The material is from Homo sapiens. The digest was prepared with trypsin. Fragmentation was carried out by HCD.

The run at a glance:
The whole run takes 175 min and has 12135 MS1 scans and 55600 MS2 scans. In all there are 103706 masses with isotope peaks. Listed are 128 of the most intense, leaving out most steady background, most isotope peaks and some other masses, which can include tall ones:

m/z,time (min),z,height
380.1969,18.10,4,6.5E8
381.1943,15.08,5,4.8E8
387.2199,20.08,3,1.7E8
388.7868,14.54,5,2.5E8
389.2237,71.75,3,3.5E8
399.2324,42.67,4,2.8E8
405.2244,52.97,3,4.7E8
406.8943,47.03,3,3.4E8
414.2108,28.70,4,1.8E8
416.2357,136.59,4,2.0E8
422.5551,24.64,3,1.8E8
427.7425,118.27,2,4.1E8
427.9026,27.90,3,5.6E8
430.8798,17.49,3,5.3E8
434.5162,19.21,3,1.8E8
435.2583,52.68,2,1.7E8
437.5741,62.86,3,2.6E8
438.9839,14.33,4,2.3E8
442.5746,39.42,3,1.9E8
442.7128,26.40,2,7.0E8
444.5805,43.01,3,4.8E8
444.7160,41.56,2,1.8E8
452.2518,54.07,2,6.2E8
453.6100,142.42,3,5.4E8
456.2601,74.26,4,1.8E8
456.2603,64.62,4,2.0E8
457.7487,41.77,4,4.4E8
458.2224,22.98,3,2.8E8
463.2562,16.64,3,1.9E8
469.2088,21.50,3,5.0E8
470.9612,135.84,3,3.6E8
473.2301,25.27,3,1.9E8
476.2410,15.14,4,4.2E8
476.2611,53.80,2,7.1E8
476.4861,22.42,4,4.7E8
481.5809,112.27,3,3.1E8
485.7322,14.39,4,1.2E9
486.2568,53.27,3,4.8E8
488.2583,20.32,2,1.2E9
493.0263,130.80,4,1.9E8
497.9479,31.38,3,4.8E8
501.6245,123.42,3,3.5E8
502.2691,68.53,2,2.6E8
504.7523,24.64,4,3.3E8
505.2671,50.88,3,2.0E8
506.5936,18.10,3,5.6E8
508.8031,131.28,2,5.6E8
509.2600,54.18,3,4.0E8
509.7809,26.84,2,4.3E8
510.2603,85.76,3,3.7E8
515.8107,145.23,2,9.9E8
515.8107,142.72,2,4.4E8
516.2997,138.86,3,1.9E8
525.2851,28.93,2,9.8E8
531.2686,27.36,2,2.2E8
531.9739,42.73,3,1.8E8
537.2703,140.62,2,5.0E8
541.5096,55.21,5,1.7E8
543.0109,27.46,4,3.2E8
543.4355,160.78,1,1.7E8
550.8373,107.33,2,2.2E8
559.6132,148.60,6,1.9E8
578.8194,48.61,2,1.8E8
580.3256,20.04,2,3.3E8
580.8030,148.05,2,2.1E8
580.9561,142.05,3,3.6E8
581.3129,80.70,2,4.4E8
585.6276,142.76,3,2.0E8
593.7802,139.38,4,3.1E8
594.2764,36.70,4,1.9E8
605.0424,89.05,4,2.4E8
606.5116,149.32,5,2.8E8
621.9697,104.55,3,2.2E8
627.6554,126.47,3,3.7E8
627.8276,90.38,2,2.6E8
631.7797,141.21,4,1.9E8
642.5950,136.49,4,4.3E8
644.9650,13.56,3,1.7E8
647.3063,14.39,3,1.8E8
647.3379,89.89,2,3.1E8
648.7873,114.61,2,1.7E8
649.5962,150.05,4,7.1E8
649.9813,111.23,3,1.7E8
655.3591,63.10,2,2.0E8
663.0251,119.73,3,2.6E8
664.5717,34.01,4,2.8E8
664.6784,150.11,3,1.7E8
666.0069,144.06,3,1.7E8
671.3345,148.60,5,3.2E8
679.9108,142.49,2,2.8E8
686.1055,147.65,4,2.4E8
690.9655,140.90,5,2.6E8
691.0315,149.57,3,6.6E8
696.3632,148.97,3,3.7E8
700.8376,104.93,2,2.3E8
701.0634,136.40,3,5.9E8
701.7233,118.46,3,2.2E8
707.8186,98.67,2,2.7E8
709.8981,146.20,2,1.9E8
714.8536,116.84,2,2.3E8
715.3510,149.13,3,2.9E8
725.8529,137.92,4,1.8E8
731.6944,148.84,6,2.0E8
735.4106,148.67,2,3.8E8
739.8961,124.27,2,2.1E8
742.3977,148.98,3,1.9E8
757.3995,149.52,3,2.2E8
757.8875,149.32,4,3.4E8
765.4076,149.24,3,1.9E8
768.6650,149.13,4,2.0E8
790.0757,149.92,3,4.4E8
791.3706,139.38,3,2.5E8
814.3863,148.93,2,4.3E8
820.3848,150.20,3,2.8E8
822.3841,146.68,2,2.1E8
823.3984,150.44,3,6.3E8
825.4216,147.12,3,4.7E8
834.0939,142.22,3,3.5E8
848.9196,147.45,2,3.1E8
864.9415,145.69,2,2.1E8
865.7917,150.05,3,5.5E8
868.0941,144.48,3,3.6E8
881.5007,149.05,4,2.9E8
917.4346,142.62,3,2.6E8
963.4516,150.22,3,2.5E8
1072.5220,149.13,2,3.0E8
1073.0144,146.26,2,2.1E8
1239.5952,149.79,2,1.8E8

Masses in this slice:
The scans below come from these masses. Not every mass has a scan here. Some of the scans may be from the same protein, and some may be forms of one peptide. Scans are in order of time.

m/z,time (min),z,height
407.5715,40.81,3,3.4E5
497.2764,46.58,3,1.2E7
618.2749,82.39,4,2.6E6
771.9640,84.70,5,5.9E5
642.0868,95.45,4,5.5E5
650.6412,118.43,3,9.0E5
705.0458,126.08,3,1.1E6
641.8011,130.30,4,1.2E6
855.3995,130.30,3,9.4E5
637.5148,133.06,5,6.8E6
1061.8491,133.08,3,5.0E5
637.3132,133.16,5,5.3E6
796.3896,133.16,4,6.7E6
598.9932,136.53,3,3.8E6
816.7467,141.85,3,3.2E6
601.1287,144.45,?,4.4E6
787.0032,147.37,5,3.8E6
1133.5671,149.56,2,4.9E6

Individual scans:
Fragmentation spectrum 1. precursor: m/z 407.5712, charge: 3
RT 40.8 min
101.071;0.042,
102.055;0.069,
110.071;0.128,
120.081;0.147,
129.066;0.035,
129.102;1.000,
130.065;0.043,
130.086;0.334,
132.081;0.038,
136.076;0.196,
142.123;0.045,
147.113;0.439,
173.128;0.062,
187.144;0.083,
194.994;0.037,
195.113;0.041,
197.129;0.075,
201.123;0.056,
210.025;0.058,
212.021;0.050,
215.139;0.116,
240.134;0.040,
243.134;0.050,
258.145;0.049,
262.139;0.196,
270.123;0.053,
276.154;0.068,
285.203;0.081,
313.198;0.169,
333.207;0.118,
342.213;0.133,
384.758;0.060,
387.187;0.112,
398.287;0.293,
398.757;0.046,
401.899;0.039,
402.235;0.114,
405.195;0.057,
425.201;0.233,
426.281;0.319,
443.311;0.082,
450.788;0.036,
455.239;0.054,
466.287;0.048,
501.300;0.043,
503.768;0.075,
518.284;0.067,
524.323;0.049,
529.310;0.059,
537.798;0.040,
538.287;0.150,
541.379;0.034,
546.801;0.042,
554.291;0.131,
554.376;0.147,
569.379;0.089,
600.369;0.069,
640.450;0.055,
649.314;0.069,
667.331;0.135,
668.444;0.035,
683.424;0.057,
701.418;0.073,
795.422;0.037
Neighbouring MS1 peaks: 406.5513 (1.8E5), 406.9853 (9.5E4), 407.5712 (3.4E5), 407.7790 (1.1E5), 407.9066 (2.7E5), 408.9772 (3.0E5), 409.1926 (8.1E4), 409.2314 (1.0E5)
Putative peptide: RGVLKEIYDK
Confidence: confident, 99%
From: Phosphatase and actin regulator 1 (PHACTR1, Q9C0D0)
Fragment matches:
m/z 147.113: y1
m/z 262.139: y2
m/z 425.201: y3
m/z 538.287: y4
m/z 667.331: y5
m/z 795.422: y6
m/z 313.198: b3
m/z 426.281: b4
m/z 554.376: b5
m/z 683.424: b6
m/z 342.213: b6^2
m/z 398.757: b7^2
m/z 537.798: b9^2
m/z 129.102: y1-18
m/z 130.086: y1-17
m/z 649.314: y5-18
m/z 333.207: b6-18^2
m/z 285.203: a3
m/z 398.287: a4
m/z 401.899: precursor-17^3
m/z 215.139: internal EI-28
m/z 240.134: internal KE-18
m/z 243.134: internal EI
m/z 258.145: internal KE
m/z 102.055: immonium E
m/z 136.076: immonium Y

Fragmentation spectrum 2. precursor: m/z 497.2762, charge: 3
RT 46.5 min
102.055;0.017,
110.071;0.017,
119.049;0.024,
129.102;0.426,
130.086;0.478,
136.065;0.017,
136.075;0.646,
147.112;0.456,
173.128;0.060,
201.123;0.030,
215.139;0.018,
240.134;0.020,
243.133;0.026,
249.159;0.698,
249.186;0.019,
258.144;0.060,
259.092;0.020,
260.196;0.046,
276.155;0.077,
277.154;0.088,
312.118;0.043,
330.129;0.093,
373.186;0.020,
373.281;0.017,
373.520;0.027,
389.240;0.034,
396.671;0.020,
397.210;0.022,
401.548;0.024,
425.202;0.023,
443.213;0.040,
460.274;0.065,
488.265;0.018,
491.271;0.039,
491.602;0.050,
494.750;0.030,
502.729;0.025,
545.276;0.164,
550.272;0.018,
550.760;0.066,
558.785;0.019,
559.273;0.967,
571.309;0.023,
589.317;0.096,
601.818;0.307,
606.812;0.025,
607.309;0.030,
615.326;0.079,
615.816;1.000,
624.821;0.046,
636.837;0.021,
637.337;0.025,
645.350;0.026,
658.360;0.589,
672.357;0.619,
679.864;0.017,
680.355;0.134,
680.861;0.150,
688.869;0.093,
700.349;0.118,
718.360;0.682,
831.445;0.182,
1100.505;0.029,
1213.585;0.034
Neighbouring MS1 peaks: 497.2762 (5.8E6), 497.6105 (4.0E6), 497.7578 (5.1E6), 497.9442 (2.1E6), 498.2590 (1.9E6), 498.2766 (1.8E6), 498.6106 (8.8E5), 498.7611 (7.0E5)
Putative peptide: ISMRQSREELIK
Confidence: confident, 99%
From: Phosphatase and actin regulator 1 (PHACTR1, Q9C0D0)
Fragment matches:
m/z 147.112: y1
m/z 260.196: y2
m/z 373.281: y3
m/z 645.350: y10^2
m/z 688.869: y11^2
m/z 201.123: b2
m/z 488.265: b4
m/z 494.750: b8^2
m/z 559.273: b9^2
m/z 615.816: b10^2
m/z 672.357: b11^2
m/z 129.102: y1-18
m/z 130.086: y1-17
m/z 636.837: y10-17^2
m/z 679.864: y11-18^2
m/z 680.355: y11-17^2
m/z 1100.505: b9-17
m/z 550.272: b9-18^2
m/z 550.760: b9-17^2
m/z 1213.585: b10-17
m/z 606.812: b10-18^2
m/z 607.309: b10-17^2
m/z 173.128: a2
m/z 491.271: precursor-18^3
m/z 491.602: precursor-17^3
m/z 215.139: internal EL-28
m/z 243.133: internal EL
m/z 259.092: internal EE
m/z 102.055: immonium E
m/z 637.337: y10-17^2+i
m/z 680.861: y11-17^2+i
Probable co-eluting peptide: YIEEAIEK, 2+, precursor 497.76. Ions: y2 276.155, b2 277.154, y3 389.240, y4 460.274, y5 589.317, y6 718.360, y7 831.445

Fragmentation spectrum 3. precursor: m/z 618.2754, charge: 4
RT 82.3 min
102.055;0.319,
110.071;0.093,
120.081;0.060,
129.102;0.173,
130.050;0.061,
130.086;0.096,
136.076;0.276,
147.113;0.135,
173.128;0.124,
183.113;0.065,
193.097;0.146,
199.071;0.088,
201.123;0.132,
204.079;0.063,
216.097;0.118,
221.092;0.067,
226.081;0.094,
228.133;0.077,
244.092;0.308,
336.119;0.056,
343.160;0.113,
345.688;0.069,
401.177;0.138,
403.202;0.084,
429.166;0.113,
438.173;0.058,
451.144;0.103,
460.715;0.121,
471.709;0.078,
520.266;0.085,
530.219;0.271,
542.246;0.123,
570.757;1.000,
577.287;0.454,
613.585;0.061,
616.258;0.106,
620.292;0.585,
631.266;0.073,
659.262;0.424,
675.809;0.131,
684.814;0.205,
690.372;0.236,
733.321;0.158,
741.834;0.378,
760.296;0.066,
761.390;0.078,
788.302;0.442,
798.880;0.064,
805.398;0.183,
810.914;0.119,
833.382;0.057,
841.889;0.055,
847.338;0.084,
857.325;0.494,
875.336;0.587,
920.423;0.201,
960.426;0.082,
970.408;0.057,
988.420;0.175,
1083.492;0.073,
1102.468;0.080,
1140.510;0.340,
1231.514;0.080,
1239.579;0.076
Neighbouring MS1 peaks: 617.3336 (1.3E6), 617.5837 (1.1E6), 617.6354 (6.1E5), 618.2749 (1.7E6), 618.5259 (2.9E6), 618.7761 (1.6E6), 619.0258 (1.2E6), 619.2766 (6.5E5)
Putative peptide: REDEEESLNEVGYDDIGGC[Carbamidomethyl]RK
Confidence: confident, 99%
From: Transitional endoplasmic reticulum ATPase (VCP, P55072)
Fragment matches:
m/z 147.113: y1
m/z 520.266: y4
m/z 577.287: y5
m/z 690.372: y6
m/z 345.688: y6^2
m/z 805.398: y7
m/z 403.202: y7^2
m/z 920.423: y8
m/z 460.715: y8^2
m/z 1083.492: y9
m/z 542.246: y9^2
m/z 1140.510: y10
m/z 570.757: y10^2
m/z 1239.579: y11
m/z 620.292: y11^2
m/z 684.814: y12^2
m/z 741.834: y13^2
m/z 841.889: y15^2
m/z 401.177: b3
m/z 530.219: b4
m/z 659.262: b5
m/z 788.302: b6
m/z 875.336: b7
m/z 438.173: b7^2
m/z 988.420: b8
m/z 1102.468: b9
m/z 1231.514: b10
m/z 616.258: b10^2
m/z 129.102: y1-18
m/z 130.086: y1-17
m/z 675.809: y12-18^2
m/z 733.321: y13-17^2
m/z 833.382: y15-17^2
m/z 857.325: b7-18
m/z 429.166: b7-18^2
m/z 970.408: b8-18
m/z 631.266: a5
m/z 847.338: a7
m/z 960.426: a8
m/z 173.128: internal SL-28
m/z 183.113: internal SL-18
m/z 193.097: internal GY-28
m/z 201.123: internal SL
m/z 216.097: internal NE-28
m/z 221.092: internal GY
m/z 226.081: internal NE-18
m/z 228.133: internal LN
m/z 244.092: internal NE
m/z 336.119: internal GYD
m/z 343.160: internal NEV
m/z 451.144: internal GYDD
m/z 102.055: immonium E
m/z 136.076: immonium Y

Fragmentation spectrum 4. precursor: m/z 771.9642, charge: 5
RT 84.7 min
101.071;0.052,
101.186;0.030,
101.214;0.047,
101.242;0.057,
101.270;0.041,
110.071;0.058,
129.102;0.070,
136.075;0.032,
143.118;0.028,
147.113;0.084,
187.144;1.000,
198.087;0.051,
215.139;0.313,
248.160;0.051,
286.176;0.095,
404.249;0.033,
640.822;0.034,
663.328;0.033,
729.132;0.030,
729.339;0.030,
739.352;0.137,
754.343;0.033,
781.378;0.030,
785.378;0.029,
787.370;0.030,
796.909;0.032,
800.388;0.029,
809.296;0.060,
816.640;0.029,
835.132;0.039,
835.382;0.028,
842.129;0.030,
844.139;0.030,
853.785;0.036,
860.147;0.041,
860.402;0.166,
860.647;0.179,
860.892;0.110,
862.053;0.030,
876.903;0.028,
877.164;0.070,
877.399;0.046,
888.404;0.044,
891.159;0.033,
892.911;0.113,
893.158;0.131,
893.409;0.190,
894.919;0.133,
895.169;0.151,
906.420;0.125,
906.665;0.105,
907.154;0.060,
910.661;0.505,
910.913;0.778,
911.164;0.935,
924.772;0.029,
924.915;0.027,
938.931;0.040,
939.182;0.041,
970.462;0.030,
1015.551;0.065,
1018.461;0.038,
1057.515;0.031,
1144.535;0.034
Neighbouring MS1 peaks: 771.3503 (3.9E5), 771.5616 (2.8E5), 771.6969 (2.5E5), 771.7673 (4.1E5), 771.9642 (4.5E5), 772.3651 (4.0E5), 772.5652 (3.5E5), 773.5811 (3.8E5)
Putative peptide: TLAMTM[Oxidation]QRLESSEQRVPC[Carbamidomethyl]STSYHSSGLHSGDGVTK at M+2
Confidence: tentative, 40%
Alternative assignments: TLAM[Oxidation]TMQRLESSEQRVPC[Carbamidomethyl]STSYHSSGLHSGDGVTK at M+2 - doubtful, 35%; TLAMTMQRLESSEQRVP[Oxidation]C[Carbamidomethyl]STSYHSSGLHSGDGVTK at M+2 - doubtful, 10%
From: Phosphatase and actin regulator 1 (PHACTR1, Q9C0D0)
Fragment matches under the best match:
m/z 147.113: y1
m/z 248.160: y2
m/z 404.249: y4
m/z 663.328: y7
m/z 800.388: y8
m/z 1057.515: y11
m/z 860.402: y17^2
m/z 787.370: y22^3
m/z 888.404: y25^3
m/z 215.139: b2
m/z 286.176: b3
m/z 129.102: y1-18
m/z 187.144: a2
m/z 101.071: immonium Q
m/z 110.071: immonium H
m/z 136.075: immonium Y

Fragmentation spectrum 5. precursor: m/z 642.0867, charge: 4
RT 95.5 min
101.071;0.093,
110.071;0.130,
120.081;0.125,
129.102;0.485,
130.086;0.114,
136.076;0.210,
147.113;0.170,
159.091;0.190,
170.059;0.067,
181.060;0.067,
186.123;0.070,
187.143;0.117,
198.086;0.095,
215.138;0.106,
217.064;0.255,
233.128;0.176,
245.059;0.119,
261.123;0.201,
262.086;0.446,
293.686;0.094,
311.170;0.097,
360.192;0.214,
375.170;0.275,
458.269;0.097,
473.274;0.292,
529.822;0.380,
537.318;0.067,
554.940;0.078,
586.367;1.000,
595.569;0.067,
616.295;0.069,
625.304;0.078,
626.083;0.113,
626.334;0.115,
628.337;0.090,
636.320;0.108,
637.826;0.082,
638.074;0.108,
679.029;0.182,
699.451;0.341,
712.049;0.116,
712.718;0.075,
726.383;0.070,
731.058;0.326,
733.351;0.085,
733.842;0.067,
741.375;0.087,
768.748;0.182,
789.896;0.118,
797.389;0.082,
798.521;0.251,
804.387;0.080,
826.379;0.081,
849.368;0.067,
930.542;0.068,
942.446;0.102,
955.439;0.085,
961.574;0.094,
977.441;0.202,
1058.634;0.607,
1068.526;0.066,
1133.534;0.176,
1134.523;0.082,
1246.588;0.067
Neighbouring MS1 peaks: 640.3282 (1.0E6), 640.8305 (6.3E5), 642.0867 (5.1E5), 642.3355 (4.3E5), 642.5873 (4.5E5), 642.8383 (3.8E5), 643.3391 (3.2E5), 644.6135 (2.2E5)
Putative peptide: M[Oxidation]NLGVGAYRDDNGKPYVLPSVRK
Confidence: fairly confident, 90%
From: Aspartate aminotransferase, mitochondrial (GOT2, P00505)
Fragment matches:
m/z 147.113: y1
m/z 586.367: y5
m/z 293.686: y5^2
m/z 699.451: y6
m/z 798.521: y7
m/z 961.574: y8
m/z 1058.634: y9
m/z 529.822: y9^2
m/z 679.029: y18^3
m/z 712.049: y19^3
m/z 731.058: y20^3
m/z 768.748: y21^3
m/z 262.086: b2
m/z 375.170: b3
m/z 129.102: y1-18
m/z 130.086: y1-17
m/z 198.086: b2-64
m/z 245.059: b2-17
m/z 311.170: b3-64
m/z 626.083: precursor-64^4
m/z 637.826: precursor-17^4
m/z 186.123: internal GK
m/z 233.128: internal PY-28
m/z 261.123: internal PY
m/z 360.192: internal PYV
m/z 473.274: internal PYVL
m/z 136.076: immonium Y
m/z 626.334: precursor-64^4+i
m/z 638.074: precursor-17^4+i

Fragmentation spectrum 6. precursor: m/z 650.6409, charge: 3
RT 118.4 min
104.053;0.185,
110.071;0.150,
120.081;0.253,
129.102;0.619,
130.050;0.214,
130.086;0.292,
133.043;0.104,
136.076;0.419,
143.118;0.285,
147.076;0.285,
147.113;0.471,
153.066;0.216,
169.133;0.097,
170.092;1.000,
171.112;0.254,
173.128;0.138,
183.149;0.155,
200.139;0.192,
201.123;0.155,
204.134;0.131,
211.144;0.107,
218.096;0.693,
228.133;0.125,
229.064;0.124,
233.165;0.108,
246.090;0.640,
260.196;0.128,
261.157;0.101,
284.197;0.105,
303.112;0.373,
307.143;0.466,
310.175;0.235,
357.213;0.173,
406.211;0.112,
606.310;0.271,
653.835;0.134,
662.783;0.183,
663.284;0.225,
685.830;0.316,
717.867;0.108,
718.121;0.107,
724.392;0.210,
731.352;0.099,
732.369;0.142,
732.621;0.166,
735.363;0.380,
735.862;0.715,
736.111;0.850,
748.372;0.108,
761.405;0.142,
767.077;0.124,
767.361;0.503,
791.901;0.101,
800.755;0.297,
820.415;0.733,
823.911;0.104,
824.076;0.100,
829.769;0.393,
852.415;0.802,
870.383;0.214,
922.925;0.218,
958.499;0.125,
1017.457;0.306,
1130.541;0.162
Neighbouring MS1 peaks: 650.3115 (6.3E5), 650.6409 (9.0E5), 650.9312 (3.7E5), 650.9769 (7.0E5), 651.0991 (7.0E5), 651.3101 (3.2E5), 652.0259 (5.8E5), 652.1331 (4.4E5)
Putative peptide: NMGLYGERVGAFTM[Oxidation]VC[Carbamidomethyl]K at M+1
Confidence: fairly confident, 90%
From: Aspartate aminotransferase, mitochondrial (GOT2, P00505)
Fragment matches:
m/z 147.113: y1
m/z 307.143: y2
m/z 406.211: y3
m/z 685.830: y12^2
m/z 767.361: y13^2
m/z 823.911: y14^2
m/z 852.415: y15^2
m/z 246.090: b2
m/z 303.112: b3
m/z 129.102: y1-18
m/z 130.086: y1-17
m/z 653.835: y12-64^2
m/z 735.363: y13-64^2
m/z 791.901: y14-64^2
m/z 820.415: y15-64^2
m/z 229.064: b2-17
m/z 1130.541: b11-18
m/z 218.096: a2
m/z 228.133: internal VGA
m/z 104.053: immonium M
m/z 120.081: immonium F
m/z 133.043: immonium C(cam)
m/z 136.076: immonium Y
m/z 735.862: y13-64^2+i

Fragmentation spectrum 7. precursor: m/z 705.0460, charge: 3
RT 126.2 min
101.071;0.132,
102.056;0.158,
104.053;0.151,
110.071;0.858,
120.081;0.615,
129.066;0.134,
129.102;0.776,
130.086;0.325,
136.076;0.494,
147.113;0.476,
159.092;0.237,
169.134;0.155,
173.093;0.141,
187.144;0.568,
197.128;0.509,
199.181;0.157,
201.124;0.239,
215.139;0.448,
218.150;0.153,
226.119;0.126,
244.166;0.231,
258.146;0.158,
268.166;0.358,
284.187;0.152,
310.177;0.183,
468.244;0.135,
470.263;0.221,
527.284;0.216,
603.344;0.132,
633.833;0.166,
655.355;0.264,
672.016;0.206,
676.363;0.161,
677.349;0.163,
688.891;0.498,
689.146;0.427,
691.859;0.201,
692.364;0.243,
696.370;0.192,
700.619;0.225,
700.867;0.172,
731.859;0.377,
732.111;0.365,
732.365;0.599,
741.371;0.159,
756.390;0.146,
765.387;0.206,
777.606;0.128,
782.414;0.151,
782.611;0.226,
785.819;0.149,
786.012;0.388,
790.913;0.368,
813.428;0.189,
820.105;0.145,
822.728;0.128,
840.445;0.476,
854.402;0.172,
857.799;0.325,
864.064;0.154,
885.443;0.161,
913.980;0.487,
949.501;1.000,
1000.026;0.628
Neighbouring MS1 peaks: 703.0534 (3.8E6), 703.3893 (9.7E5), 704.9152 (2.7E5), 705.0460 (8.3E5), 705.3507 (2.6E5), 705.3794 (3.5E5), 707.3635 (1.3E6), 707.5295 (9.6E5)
Putative peptide: ITAFVVERGFGGITHGPPEK at M+1
Confidence: confident, 99%
From: Very long-chain specific acyl-CoA dehydrogenase, mitochondrial (ACADVL, P49748)
Fragment matches:
m/z 147.113: y1
m/z 470.263: y4
m/z 527.284: y5
m/z 765.387: y7
m/z 468.244: y9^2
m/z 741.371: y14^2
m/z 790.913: y15^2
m/z 840.445: y16^2
m/z 913.980: y17^2
m/z 949.501: y18^2
m/z 1000.026: y19^2
m/z 215.139: b2
m/z 129.102: y1-18
m/z 130.086: y1-17
m/z 258.146: y2-18
m/z 732.365: y14-18^2
m/z 197.128: b2-18
m/z 268.166: b3-18
m/z 813.428: b16-17^2
m/z 187.144: a2
m/z 173.093: internal TA
m/z 102.056: immonium E
m/z 110.071: immonium H
m/z 120.081: immonium F

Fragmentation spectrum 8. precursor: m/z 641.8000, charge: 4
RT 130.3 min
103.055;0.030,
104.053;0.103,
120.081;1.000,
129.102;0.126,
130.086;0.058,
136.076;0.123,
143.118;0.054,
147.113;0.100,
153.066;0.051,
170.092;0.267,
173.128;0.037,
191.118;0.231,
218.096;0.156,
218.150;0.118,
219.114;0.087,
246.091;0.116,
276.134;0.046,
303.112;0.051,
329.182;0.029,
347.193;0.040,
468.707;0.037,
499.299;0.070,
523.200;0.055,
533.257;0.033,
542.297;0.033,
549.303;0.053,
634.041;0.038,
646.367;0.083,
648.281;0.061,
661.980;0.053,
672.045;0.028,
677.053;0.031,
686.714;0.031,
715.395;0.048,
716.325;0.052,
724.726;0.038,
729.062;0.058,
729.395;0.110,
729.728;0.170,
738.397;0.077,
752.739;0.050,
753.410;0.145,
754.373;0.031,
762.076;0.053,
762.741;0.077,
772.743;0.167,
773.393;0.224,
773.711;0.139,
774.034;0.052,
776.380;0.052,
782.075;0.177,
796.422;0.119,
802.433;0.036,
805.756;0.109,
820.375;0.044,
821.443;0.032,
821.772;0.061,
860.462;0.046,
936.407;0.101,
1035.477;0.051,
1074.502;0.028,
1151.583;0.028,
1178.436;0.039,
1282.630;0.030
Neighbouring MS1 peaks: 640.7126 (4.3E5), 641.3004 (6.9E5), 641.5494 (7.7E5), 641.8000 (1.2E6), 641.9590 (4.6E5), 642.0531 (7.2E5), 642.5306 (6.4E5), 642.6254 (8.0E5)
Putative peptide: NMGLYGERVGAFTMVC[Carbamidomethyl]KDADEAK at M+2
Confidence: confident, 99%
From: Aspartate aminotransferase, mitochondrial (GOT2, P00505)
Fragment matches:
m/z 147.113: y1
m/z 218.150: y2
m/z 347.193: y3
m/z 533.257: y5
m/z 648.281: y6
m/z 776.380: y7
m/z 936.407: y8
m/z 468.707: y8^2
m/z 1035.477: y9
m/z 661.980: y18^3
m/z 246.091: b2
m/z 303.112: b3
m/z 129.102: y1-18
m/z 130.086: y1-17
m/z 329.182: y3-18
m/z 218.096: a2
m/z 276.134: internal GAF
m/z 104.053: immonium M
m/z 120.081: immonium F
m/z 136.076: immonium Y

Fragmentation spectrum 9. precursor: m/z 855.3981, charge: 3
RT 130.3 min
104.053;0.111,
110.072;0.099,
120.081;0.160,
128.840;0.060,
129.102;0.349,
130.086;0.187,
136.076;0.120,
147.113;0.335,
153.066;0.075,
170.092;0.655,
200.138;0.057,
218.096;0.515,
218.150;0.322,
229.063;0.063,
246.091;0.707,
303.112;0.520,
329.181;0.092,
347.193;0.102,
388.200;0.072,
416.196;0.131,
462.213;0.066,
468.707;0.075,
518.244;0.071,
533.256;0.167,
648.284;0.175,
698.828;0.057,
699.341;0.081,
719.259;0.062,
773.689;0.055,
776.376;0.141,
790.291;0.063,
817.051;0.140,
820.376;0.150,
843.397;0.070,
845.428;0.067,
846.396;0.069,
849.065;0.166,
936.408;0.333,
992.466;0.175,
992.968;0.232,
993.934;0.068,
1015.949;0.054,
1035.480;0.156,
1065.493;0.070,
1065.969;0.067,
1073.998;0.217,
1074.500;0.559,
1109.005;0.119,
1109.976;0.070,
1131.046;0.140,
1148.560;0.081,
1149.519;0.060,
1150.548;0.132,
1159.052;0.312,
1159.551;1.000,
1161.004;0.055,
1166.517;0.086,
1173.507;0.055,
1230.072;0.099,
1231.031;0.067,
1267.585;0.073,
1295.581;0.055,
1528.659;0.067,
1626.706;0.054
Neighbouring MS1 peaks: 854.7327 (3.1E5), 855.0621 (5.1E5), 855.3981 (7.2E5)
Putative peptide: NMGLYGERVGAFTMVC[Carbamidomethyl]KDADEAK at M+2
Confidence: confident, 99%
From: Aspartate aminotransferase, mitochondrial (GOT2, P00505)
Fragment matches:
m/z 147.113: y1
m/z 218.150: y2
m/z 347.193: y3
m/z 533.256: y5
m/z 648.284: y6
m/z 776.376: y7
m/z 936.408: y8
m/z 468.707: y8^2
m/z 1035.480: y9
m/z 518.244: y9^2
m/z 1166.517: y10
m/z 992.466: y18^2
m/z 1073.998: y19^2
m/z 1159.052: y21^2
m/z 246.091: b2
m/z 303.112: b3
m/z 416.196: b4
m/z 1148.560: b11
m/z 129.102: y1-18
m/z 130.086: y1-17
m/z 200.138: y2-18
m/z 329.181: y3-18
m/z 1065.493: y19-17^2
m/z 1150.548: y21-17^2
m/z 229.063: b2-17
m/z 218.096: a2
m/z 388.200: a4
m/z 104.053: immonium M
m/z 120.081: immonium F
m/z 136.076: immonium Y
m/z 992.968: y18^2+i
m/z 1074.500: y19^2+i
m/z 1159.551: y21^2+i

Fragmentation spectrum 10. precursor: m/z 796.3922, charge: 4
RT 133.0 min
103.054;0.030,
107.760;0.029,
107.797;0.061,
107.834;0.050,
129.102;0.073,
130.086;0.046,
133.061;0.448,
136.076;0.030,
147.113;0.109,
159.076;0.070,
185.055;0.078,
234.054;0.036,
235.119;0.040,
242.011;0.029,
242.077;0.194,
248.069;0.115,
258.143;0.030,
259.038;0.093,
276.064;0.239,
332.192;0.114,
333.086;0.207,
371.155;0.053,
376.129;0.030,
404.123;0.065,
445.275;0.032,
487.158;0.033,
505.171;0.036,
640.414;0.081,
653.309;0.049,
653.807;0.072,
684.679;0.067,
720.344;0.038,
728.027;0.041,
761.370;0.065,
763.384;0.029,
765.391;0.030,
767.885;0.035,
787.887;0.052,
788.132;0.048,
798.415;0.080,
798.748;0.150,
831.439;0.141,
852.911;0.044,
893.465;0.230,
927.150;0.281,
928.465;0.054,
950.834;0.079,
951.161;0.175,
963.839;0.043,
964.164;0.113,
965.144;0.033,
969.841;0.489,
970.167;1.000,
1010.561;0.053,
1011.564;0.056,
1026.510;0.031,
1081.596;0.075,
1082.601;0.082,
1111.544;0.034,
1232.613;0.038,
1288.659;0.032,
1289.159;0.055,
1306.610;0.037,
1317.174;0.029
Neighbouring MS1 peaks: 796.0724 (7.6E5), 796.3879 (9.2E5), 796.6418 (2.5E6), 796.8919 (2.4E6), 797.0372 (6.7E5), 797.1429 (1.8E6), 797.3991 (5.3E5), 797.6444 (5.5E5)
Putative peptide: DC[Carbamidomethyl]GATWVVLGHSERRHVFGESDELIGQK
Confidence: fairly confident, 90%
From: Triosephosphate isomerase (TPI1, P60174)
Fragment matches:
m/z 147.113: y1
m/z 332.192: y3
m/z 445.275: y4
m/z 765.391: y20^3
m/z 798.415: y21^3
m/z 831.439: y22^3
m/z 893.465: y23^3
m/z 927.150: y24^3
m/z 950.834: y25^3
m/z 969.841: y26^3
m/z 276.064: b2
m/z 333.086: b3
m/z 404.123: b4
m/z 505.171: b5
m/z 129.102: y1-18
m/z 130.086: y1-17
m/z 258.143: y2-17
m/z 487.158: b5-18
m/z 248.069: a2
m/z 376.129: a4
m/z 798.748: y21^3+i
m/z 951.161: y25^3+i
m/z 970.167: y26^3+i

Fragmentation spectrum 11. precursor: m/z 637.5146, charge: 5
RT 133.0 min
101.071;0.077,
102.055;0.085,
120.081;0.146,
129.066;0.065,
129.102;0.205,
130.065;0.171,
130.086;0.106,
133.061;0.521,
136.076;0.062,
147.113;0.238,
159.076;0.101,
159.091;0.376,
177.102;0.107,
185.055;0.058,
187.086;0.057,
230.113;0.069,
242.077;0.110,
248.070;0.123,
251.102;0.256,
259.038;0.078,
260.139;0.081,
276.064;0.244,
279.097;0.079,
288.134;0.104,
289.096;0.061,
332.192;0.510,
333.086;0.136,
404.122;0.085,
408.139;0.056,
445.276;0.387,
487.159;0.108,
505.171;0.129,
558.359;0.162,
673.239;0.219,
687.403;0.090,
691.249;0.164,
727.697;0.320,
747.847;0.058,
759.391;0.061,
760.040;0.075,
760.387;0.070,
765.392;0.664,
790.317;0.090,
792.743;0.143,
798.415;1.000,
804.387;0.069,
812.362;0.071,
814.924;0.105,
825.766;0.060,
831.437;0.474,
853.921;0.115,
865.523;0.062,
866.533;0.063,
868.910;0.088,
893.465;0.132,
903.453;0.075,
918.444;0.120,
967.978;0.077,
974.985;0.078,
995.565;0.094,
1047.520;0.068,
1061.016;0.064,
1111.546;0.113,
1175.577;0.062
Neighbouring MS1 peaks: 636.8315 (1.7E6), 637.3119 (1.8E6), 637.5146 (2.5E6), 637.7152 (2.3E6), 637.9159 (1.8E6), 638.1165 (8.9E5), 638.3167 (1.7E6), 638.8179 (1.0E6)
Putative peptide: DC[Carbamidomethyl]GATWVVLGHSERRHVFGESDELIGQK at M+1
Confidence: fairly confident, 90%
From: Triosephosphate isomerase (TPI1, P60174)
Fragment matches:
m/z 147.113: y1
m/z 332.192: y3
m/z 445.276: y4
m/z 558.359: y5
m/z 687.403: y6
m/z 727.697: y19^3
m/z 765.392: y20^3
m/z 798.415: y21^3
m/z 831.437: y22^3
m/z 893.465: y23^3
m/z 276.064: b2
m/z 333.086: b3
m/z 404.122: b4
m/z 505.171: b5
m/z 691.249: b6
m/z 790.317: b7
m/z 129.102: y1-18
m/z 130.086: y1-17
m/z 487.159: b5-18
m/z 673.239: b6-18
m/z 248.070: a2
m/z 129.066: internal GA
m/z 230.113: internal GAT
m/z 260.139: internal TW-28
m/z 288.134: internal TW
m/z 289.096: internal C[Carbamidomethyl]GA
m/z 101.071: immonium Q
m/z 102.055: immonium E
m/z 120.081: immonium F
m/z 159.091: immonium W

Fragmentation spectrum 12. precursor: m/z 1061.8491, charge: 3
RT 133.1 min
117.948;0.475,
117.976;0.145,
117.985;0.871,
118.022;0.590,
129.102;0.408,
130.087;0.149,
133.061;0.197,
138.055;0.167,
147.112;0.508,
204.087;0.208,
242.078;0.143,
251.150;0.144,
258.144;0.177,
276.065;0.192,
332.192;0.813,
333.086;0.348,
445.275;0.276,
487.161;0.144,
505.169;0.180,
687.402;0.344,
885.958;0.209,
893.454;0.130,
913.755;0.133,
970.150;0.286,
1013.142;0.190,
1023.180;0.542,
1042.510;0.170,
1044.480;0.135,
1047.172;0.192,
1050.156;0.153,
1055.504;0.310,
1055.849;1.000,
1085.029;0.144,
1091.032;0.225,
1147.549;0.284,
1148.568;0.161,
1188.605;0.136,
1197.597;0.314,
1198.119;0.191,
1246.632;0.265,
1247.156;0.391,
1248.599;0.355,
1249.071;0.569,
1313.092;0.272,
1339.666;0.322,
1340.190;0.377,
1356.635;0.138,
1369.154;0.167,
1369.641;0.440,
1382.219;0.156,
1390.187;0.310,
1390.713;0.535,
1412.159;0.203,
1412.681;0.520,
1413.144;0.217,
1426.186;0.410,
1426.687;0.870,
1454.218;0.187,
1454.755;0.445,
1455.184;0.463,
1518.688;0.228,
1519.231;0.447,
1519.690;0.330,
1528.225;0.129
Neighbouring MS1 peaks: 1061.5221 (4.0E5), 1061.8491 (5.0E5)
Putative peptide: not identified

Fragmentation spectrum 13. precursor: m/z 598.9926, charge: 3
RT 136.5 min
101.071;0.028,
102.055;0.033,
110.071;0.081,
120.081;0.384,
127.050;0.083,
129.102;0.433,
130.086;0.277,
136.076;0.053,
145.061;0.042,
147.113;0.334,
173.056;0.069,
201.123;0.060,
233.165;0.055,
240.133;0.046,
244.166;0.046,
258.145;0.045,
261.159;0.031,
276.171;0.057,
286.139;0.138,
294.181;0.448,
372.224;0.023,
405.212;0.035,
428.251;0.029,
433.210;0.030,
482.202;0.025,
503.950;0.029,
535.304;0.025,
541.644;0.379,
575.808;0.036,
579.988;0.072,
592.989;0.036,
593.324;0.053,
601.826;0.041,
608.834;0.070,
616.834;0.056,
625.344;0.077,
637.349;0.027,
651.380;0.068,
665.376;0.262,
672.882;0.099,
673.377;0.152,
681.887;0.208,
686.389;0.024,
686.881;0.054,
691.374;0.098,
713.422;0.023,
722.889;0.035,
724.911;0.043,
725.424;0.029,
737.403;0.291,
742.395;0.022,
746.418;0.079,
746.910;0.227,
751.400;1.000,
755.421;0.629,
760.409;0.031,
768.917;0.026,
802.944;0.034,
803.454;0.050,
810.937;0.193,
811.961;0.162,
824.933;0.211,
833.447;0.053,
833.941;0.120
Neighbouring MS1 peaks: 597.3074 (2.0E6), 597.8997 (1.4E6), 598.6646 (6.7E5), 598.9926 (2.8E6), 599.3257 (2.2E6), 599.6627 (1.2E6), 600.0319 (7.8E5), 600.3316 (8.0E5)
Putative peptide: GDIFLVRGGMRAVEFK
Confidence: confident, 99%
From: Transitional endoplasmic reticulum ATPase (VCP, P55072)
Fragment matches:
m/z 147.113: y1
m/z 294.181: y2
m/z 593.324: y5
m/z 575.808: y10^2
m/z 625.344: y11^2
m/z 681.887: y12^2
m/z 755.421: y13^2
m/z 503.950: y13^3
m/z 811.961: y14^2
m/z 541.644: y14^3
m/z 579.988: y15^3
m/z 173.056: b2
m/z 286.139: b3
m/z 433.210: b4
m/z 601.826: b11^2
m/z 637.349: b12^2
m/z 686.881: b13^2
m/z 751.400: b14^2
m/z 824.933: b15^2
m/z 129.102: y1-18
m/z 130.086: y1-17
m/z 276.171: y2-18
m/z 405.212: y3-18
m/z 616.834: y11-17^2
m/z 672.882: y12-18^2
m/z 673.377: y12-17^2
m/z 746.418: y13-18^2
m/z 746.910: y13-17^2
m/z 803.454: y14-17^2
m/z 742.395: b14-18^2
m/z 145.061: a2
m/z 258.145: a3
m/z 592.989: precursor-18^3
m/z 233.165: internal IF-28
m/z 261.159: internal IF
m/z 102.055: immonium E
m/z 120.081: immonium F

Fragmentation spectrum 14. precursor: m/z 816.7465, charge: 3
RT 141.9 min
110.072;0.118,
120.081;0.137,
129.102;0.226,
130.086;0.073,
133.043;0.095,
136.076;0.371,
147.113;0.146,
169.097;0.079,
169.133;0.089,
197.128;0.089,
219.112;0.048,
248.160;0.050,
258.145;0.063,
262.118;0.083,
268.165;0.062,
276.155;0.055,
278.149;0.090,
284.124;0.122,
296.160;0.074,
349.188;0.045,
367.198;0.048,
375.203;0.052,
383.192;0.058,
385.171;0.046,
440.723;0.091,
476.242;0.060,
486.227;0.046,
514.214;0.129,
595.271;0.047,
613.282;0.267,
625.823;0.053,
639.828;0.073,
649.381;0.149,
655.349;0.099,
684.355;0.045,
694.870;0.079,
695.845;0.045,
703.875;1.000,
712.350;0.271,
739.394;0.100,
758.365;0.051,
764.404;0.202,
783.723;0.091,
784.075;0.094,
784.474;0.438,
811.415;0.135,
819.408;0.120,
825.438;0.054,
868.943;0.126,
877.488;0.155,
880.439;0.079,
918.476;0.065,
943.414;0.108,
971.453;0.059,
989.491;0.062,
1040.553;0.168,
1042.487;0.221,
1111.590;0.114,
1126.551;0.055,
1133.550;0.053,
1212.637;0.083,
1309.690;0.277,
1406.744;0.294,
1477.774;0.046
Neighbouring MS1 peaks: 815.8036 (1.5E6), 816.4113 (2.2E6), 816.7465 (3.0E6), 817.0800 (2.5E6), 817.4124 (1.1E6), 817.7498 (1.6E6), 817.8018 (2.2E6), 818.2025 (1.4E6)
Putative peptide: VPADTEVVC[Carbamidomethyl]APPTAYIDFARQK
Confidence: fairly confident, 95%
From: Triosephosphate isomerase (TPI1, P60174)
Fragment matches:
m/z 147.113: y1
m/z 649.381: y5
m/z 764.404: y6
m/z 877.488: y7
m/z 1040.553: y8
m/z 1111.590: y9
m/z 1212.637: y10
m/z 1309.690: y11
m/z 655.349: y11^2
m/z 1406.744: y12
m/z 703.875: y12^2
m/z 1477.774: y13
m/z 739.394: y13^2
m/z 819.408: y14^2
m/z 868.943: y15^2
m/z 918.476: y16^2
m/z 1126.551: y20^2
m/z 783.723: y21^3
m/z 197.128: b2
m/z 268.165: b3
m/z 383.192: b4
m/z 613.282: b6
m/z 712.350: b7
m/z 811.415: b8
m/z 971.453: b9
m/z 1042.487: b10
m/z 129.102: y1-18
m/z 130.086: y1-17
m/z 258.145: y2-17
m/z 694.870: y12-18^2
m/z 595.271: b6-18
m/z 169.133: a2
m/z 684.355: a7
m/z 169.097: internal PA
m/z 219.112: internal FA
m/z 278.149: internal PPT-18
m/z 284.124: internal PAD
m/z 296.160: internal PPT
m/z 367.198: internal APPT
m/z 385.171: internal PADT
m/z 514.214: internal PADTE
m/z 120.081: immonium F
m/z 133.043: immonium C(cam)
m/z 136.076: immonium Y

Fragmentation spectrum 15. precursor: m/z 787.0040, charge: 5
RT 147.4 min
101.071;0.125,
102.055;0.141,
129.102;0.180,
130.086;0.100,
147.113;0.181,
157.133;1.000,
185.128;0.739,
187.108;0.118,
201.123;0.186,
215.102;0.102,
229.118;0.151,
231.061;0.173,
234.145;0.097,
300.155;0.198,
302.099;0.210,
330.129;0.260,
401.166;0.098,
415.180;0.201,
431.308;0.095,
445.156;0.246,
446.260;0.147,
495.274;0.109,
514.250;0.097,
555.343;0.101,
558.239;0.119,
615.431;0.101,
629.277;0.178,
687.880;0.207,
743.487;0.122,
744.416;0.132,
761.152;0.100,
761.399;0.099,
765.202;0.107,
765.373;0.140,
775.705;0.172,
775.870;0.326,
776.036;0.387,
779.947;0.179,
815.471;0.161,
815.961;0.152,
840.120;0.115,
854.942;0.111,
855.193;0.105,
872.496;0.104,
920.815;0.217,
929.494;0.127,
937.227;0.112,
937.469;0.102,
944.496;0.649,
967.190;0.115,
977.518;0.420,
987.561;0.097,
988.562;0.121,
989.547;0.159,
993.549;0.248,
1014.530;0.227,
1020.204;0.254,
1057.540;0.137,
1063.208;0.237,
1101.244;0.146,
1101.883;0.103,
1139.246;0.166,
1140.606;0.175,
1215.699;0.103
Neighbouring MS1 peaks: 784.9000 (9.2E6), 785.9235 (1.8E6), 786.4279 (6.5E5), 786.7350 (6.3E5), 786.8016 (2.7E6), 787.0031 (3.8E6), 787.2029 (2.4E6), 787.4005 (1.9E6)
Putative peptide: LADDVDLEQVANETHGHVGADLAALC[Carbamidomethyl]SEAALQAIRKK at M+2
Confidence: fairly confident, 95%
From: Transitional endoplasmic reticulum ATPase (VCP, P55072)
Fragment matches:
m/z 147.113: y1
m/z 431.308: y3
m/z 615.431: y5
m/z 743.487: y6
m/z 687.880: y12^2
m/z 744.416: y13^2
m/z 779.947: y14^2
m/z 815.471: y15^2
m/z 993.549: y19^2
m/z 920.815: y26^3
m/z 944.496: y27^3
m/z 977.518: y28^3
m/z 1020.204: y29^3
m/z 1063.208: y30^3
m/z 1139.246: y32^3
m/z 185.128: b2
m/z 300.155: b3
m/z 415.180: b4
m/z 514.250: b5
m/z 629.277: b6
m/z 129.102: y1-18
m/z 130.086: y1-17
m/z 555.343: y10-18^2
m/z 157.133: a2
m/z 187.108: internal DV-28
m/z 201.123: internal DL-28
m/z 215.102: internal DV
m/z 229.118: internal DL
m/z 231.061: internal DD
m/z 302.099: internal ADD
m/z 330.129: internal DDV
m/z 401.166: internal ADDV
m/z 445.156: internal DDVD
m/z 101.071: immonium Q
m/z 102.055: immonium E

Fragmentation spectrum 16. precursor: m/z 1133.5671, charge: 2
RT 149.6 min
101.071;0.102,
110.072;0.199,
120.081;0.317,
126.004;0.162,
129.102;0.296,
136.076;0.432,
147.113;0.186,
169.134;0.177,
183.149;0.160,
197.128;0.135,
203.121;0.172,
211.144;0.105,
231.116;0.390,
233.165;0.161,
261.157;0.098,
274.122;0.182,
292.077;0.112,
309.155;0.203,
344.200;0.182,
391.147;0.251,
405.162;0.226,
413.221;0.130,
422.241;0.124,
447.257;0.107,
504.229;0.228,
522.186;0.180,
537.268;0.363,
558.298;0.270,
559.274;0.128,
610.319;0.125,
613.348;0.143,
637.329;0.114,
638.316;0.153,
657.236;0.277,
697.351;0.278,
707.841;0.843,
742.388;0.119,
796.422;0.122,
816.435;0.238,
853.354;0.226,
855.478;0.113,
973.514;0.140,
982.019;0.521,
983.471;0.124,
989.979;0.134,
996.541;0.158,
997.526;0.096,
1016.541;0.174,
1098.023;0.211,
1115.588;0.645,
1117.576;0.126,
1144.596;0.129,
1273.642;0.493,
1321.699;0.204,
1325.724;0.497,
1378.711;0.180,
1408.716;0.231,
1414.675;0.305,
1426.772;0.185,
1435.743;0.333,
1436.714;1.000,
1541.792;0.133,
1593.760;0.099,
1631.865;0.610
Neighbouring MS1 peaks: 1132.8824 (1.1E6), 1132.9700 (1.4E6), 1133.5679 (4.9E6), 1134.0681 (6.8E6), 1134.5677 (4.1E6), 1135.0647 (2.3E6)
Putative peptide: VMIC[Carbamidomethyl]MPVGGPDLSLVSYTAQK
Confidence: confident, 99%
From: Phosphatase and actin regulator 1 (PHACTR1, Q9C0D0)
Fragment matches:
m/z 147.113: y1
m/z 447.257: y4
m/z 610.319: y5
m/z 697.351: y6
m/z 796.422: y7
m/z 996.541: y9
m/z 1321.699: y12
m/z 1378.711: y13
m/z 1435.743: y14
m/z 1631.865: y16
m/z 816.435: y16^2
m/z 231.116: b2
m/z 344.200: b3
m/z 504.229: b4
m/z 129.102: y1-18
m/z 203.121: a2
m/z 405.162: internal MIC[Carbamidomethyl]
m/z 101.071: immonium Q
m/z 136.076: immonium Y

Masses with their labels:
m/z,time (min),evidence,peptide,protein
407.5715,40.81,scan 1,RGVLKEIYDK,PHACTR1
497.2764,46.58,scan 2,ISMRQSREELIK,PHACTR1
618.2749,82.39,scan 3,REDEEESLNEVGYDDIGGC[Carbamidomethyl]RK,VCP
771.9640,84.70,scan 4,TLAMTM[Oxidation]QRLESSEQRVPC[Carbamidomethyl]STSYHSSGLHSGDGVTK at M+2 (site uncertain),PHACTR1
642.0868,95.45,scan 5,M[Oxidation]NLGVGAYRDDNGKPYVLPSVRK,GOT2
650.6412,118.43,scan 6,NMGLYGERVGAFTM[Oxidation]VC[Carbamidomethyl]K at M+1,GOT2
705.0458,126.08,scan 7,ITAFVVERGFGGITHGPPEK at M+1,ACADVL
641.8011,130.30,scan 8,NMGLYGERVGAFTMVC[Carbamidomethyl]KDADEAK at M+2,GOT2
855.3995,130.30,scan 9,NMGLYGERVGAFTMVC[Carbamidomethyl]KDADEAK at M+2,GOT2
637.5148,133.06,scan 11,DC[Carbamidomethyl]GATWVVLGHSERRHVFGESDELIGQK at M+1,TPI1
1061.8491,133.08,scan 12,unlabelled,-
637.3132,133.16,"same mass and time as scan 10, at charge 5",DC[Carbamidomethyl]GATWVVLGHSERRHVFGESDELIGQK,TPI1
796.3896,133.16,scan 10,DC[Carbamidomethyl]GATWVVLGHSERRHVFGESDELIGQK,TPI1
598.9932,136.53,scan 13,GDIFLVRGGMRAVEFK,VCP
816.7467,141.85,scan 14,VPADTEVVC[Carbamidomethyl]APPTAYIDFARQK,TPI1
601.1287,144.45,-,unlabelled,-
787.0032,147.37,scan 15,LADDVDLEQVANETHGHVGADLAALC[Carbamidomethyl]SEAALQAIRKK at M+2,VCP
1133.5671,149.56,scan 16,VMIC[Carbamidomethyl]MPVGGPDLSLVSYTAQK,PHACTR1

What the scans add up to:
- Scans 1, 2, 4 and 16: 4 peptides of Phosphatase and actin regulator 1 (PHACTR1, Q9C0D0). These scans cover residues 144-165, 245-265 and 319-353 of its 580 residues.
- Scans 3, 13 and 15: 3 peptides of Transitional endoplasmic reticulum ATPase (VCP, P55072). These scans cover residues 149-164, 191-211 and 390-426 of its 806 residues.
- Scans 5, 6, 8 and 9: 3 peptides of Aspartate aminotransferase, mitochondrial (GOT2, P00505). These scans cover residues 60-82 and 280-302 of its 430 residues.
- Scans 10, 11 and 14: 2 peptides of Triosephosphate isomerase (TPI1, P60174). These scans cover residues 34-55 and 86-113 of its 249 residues.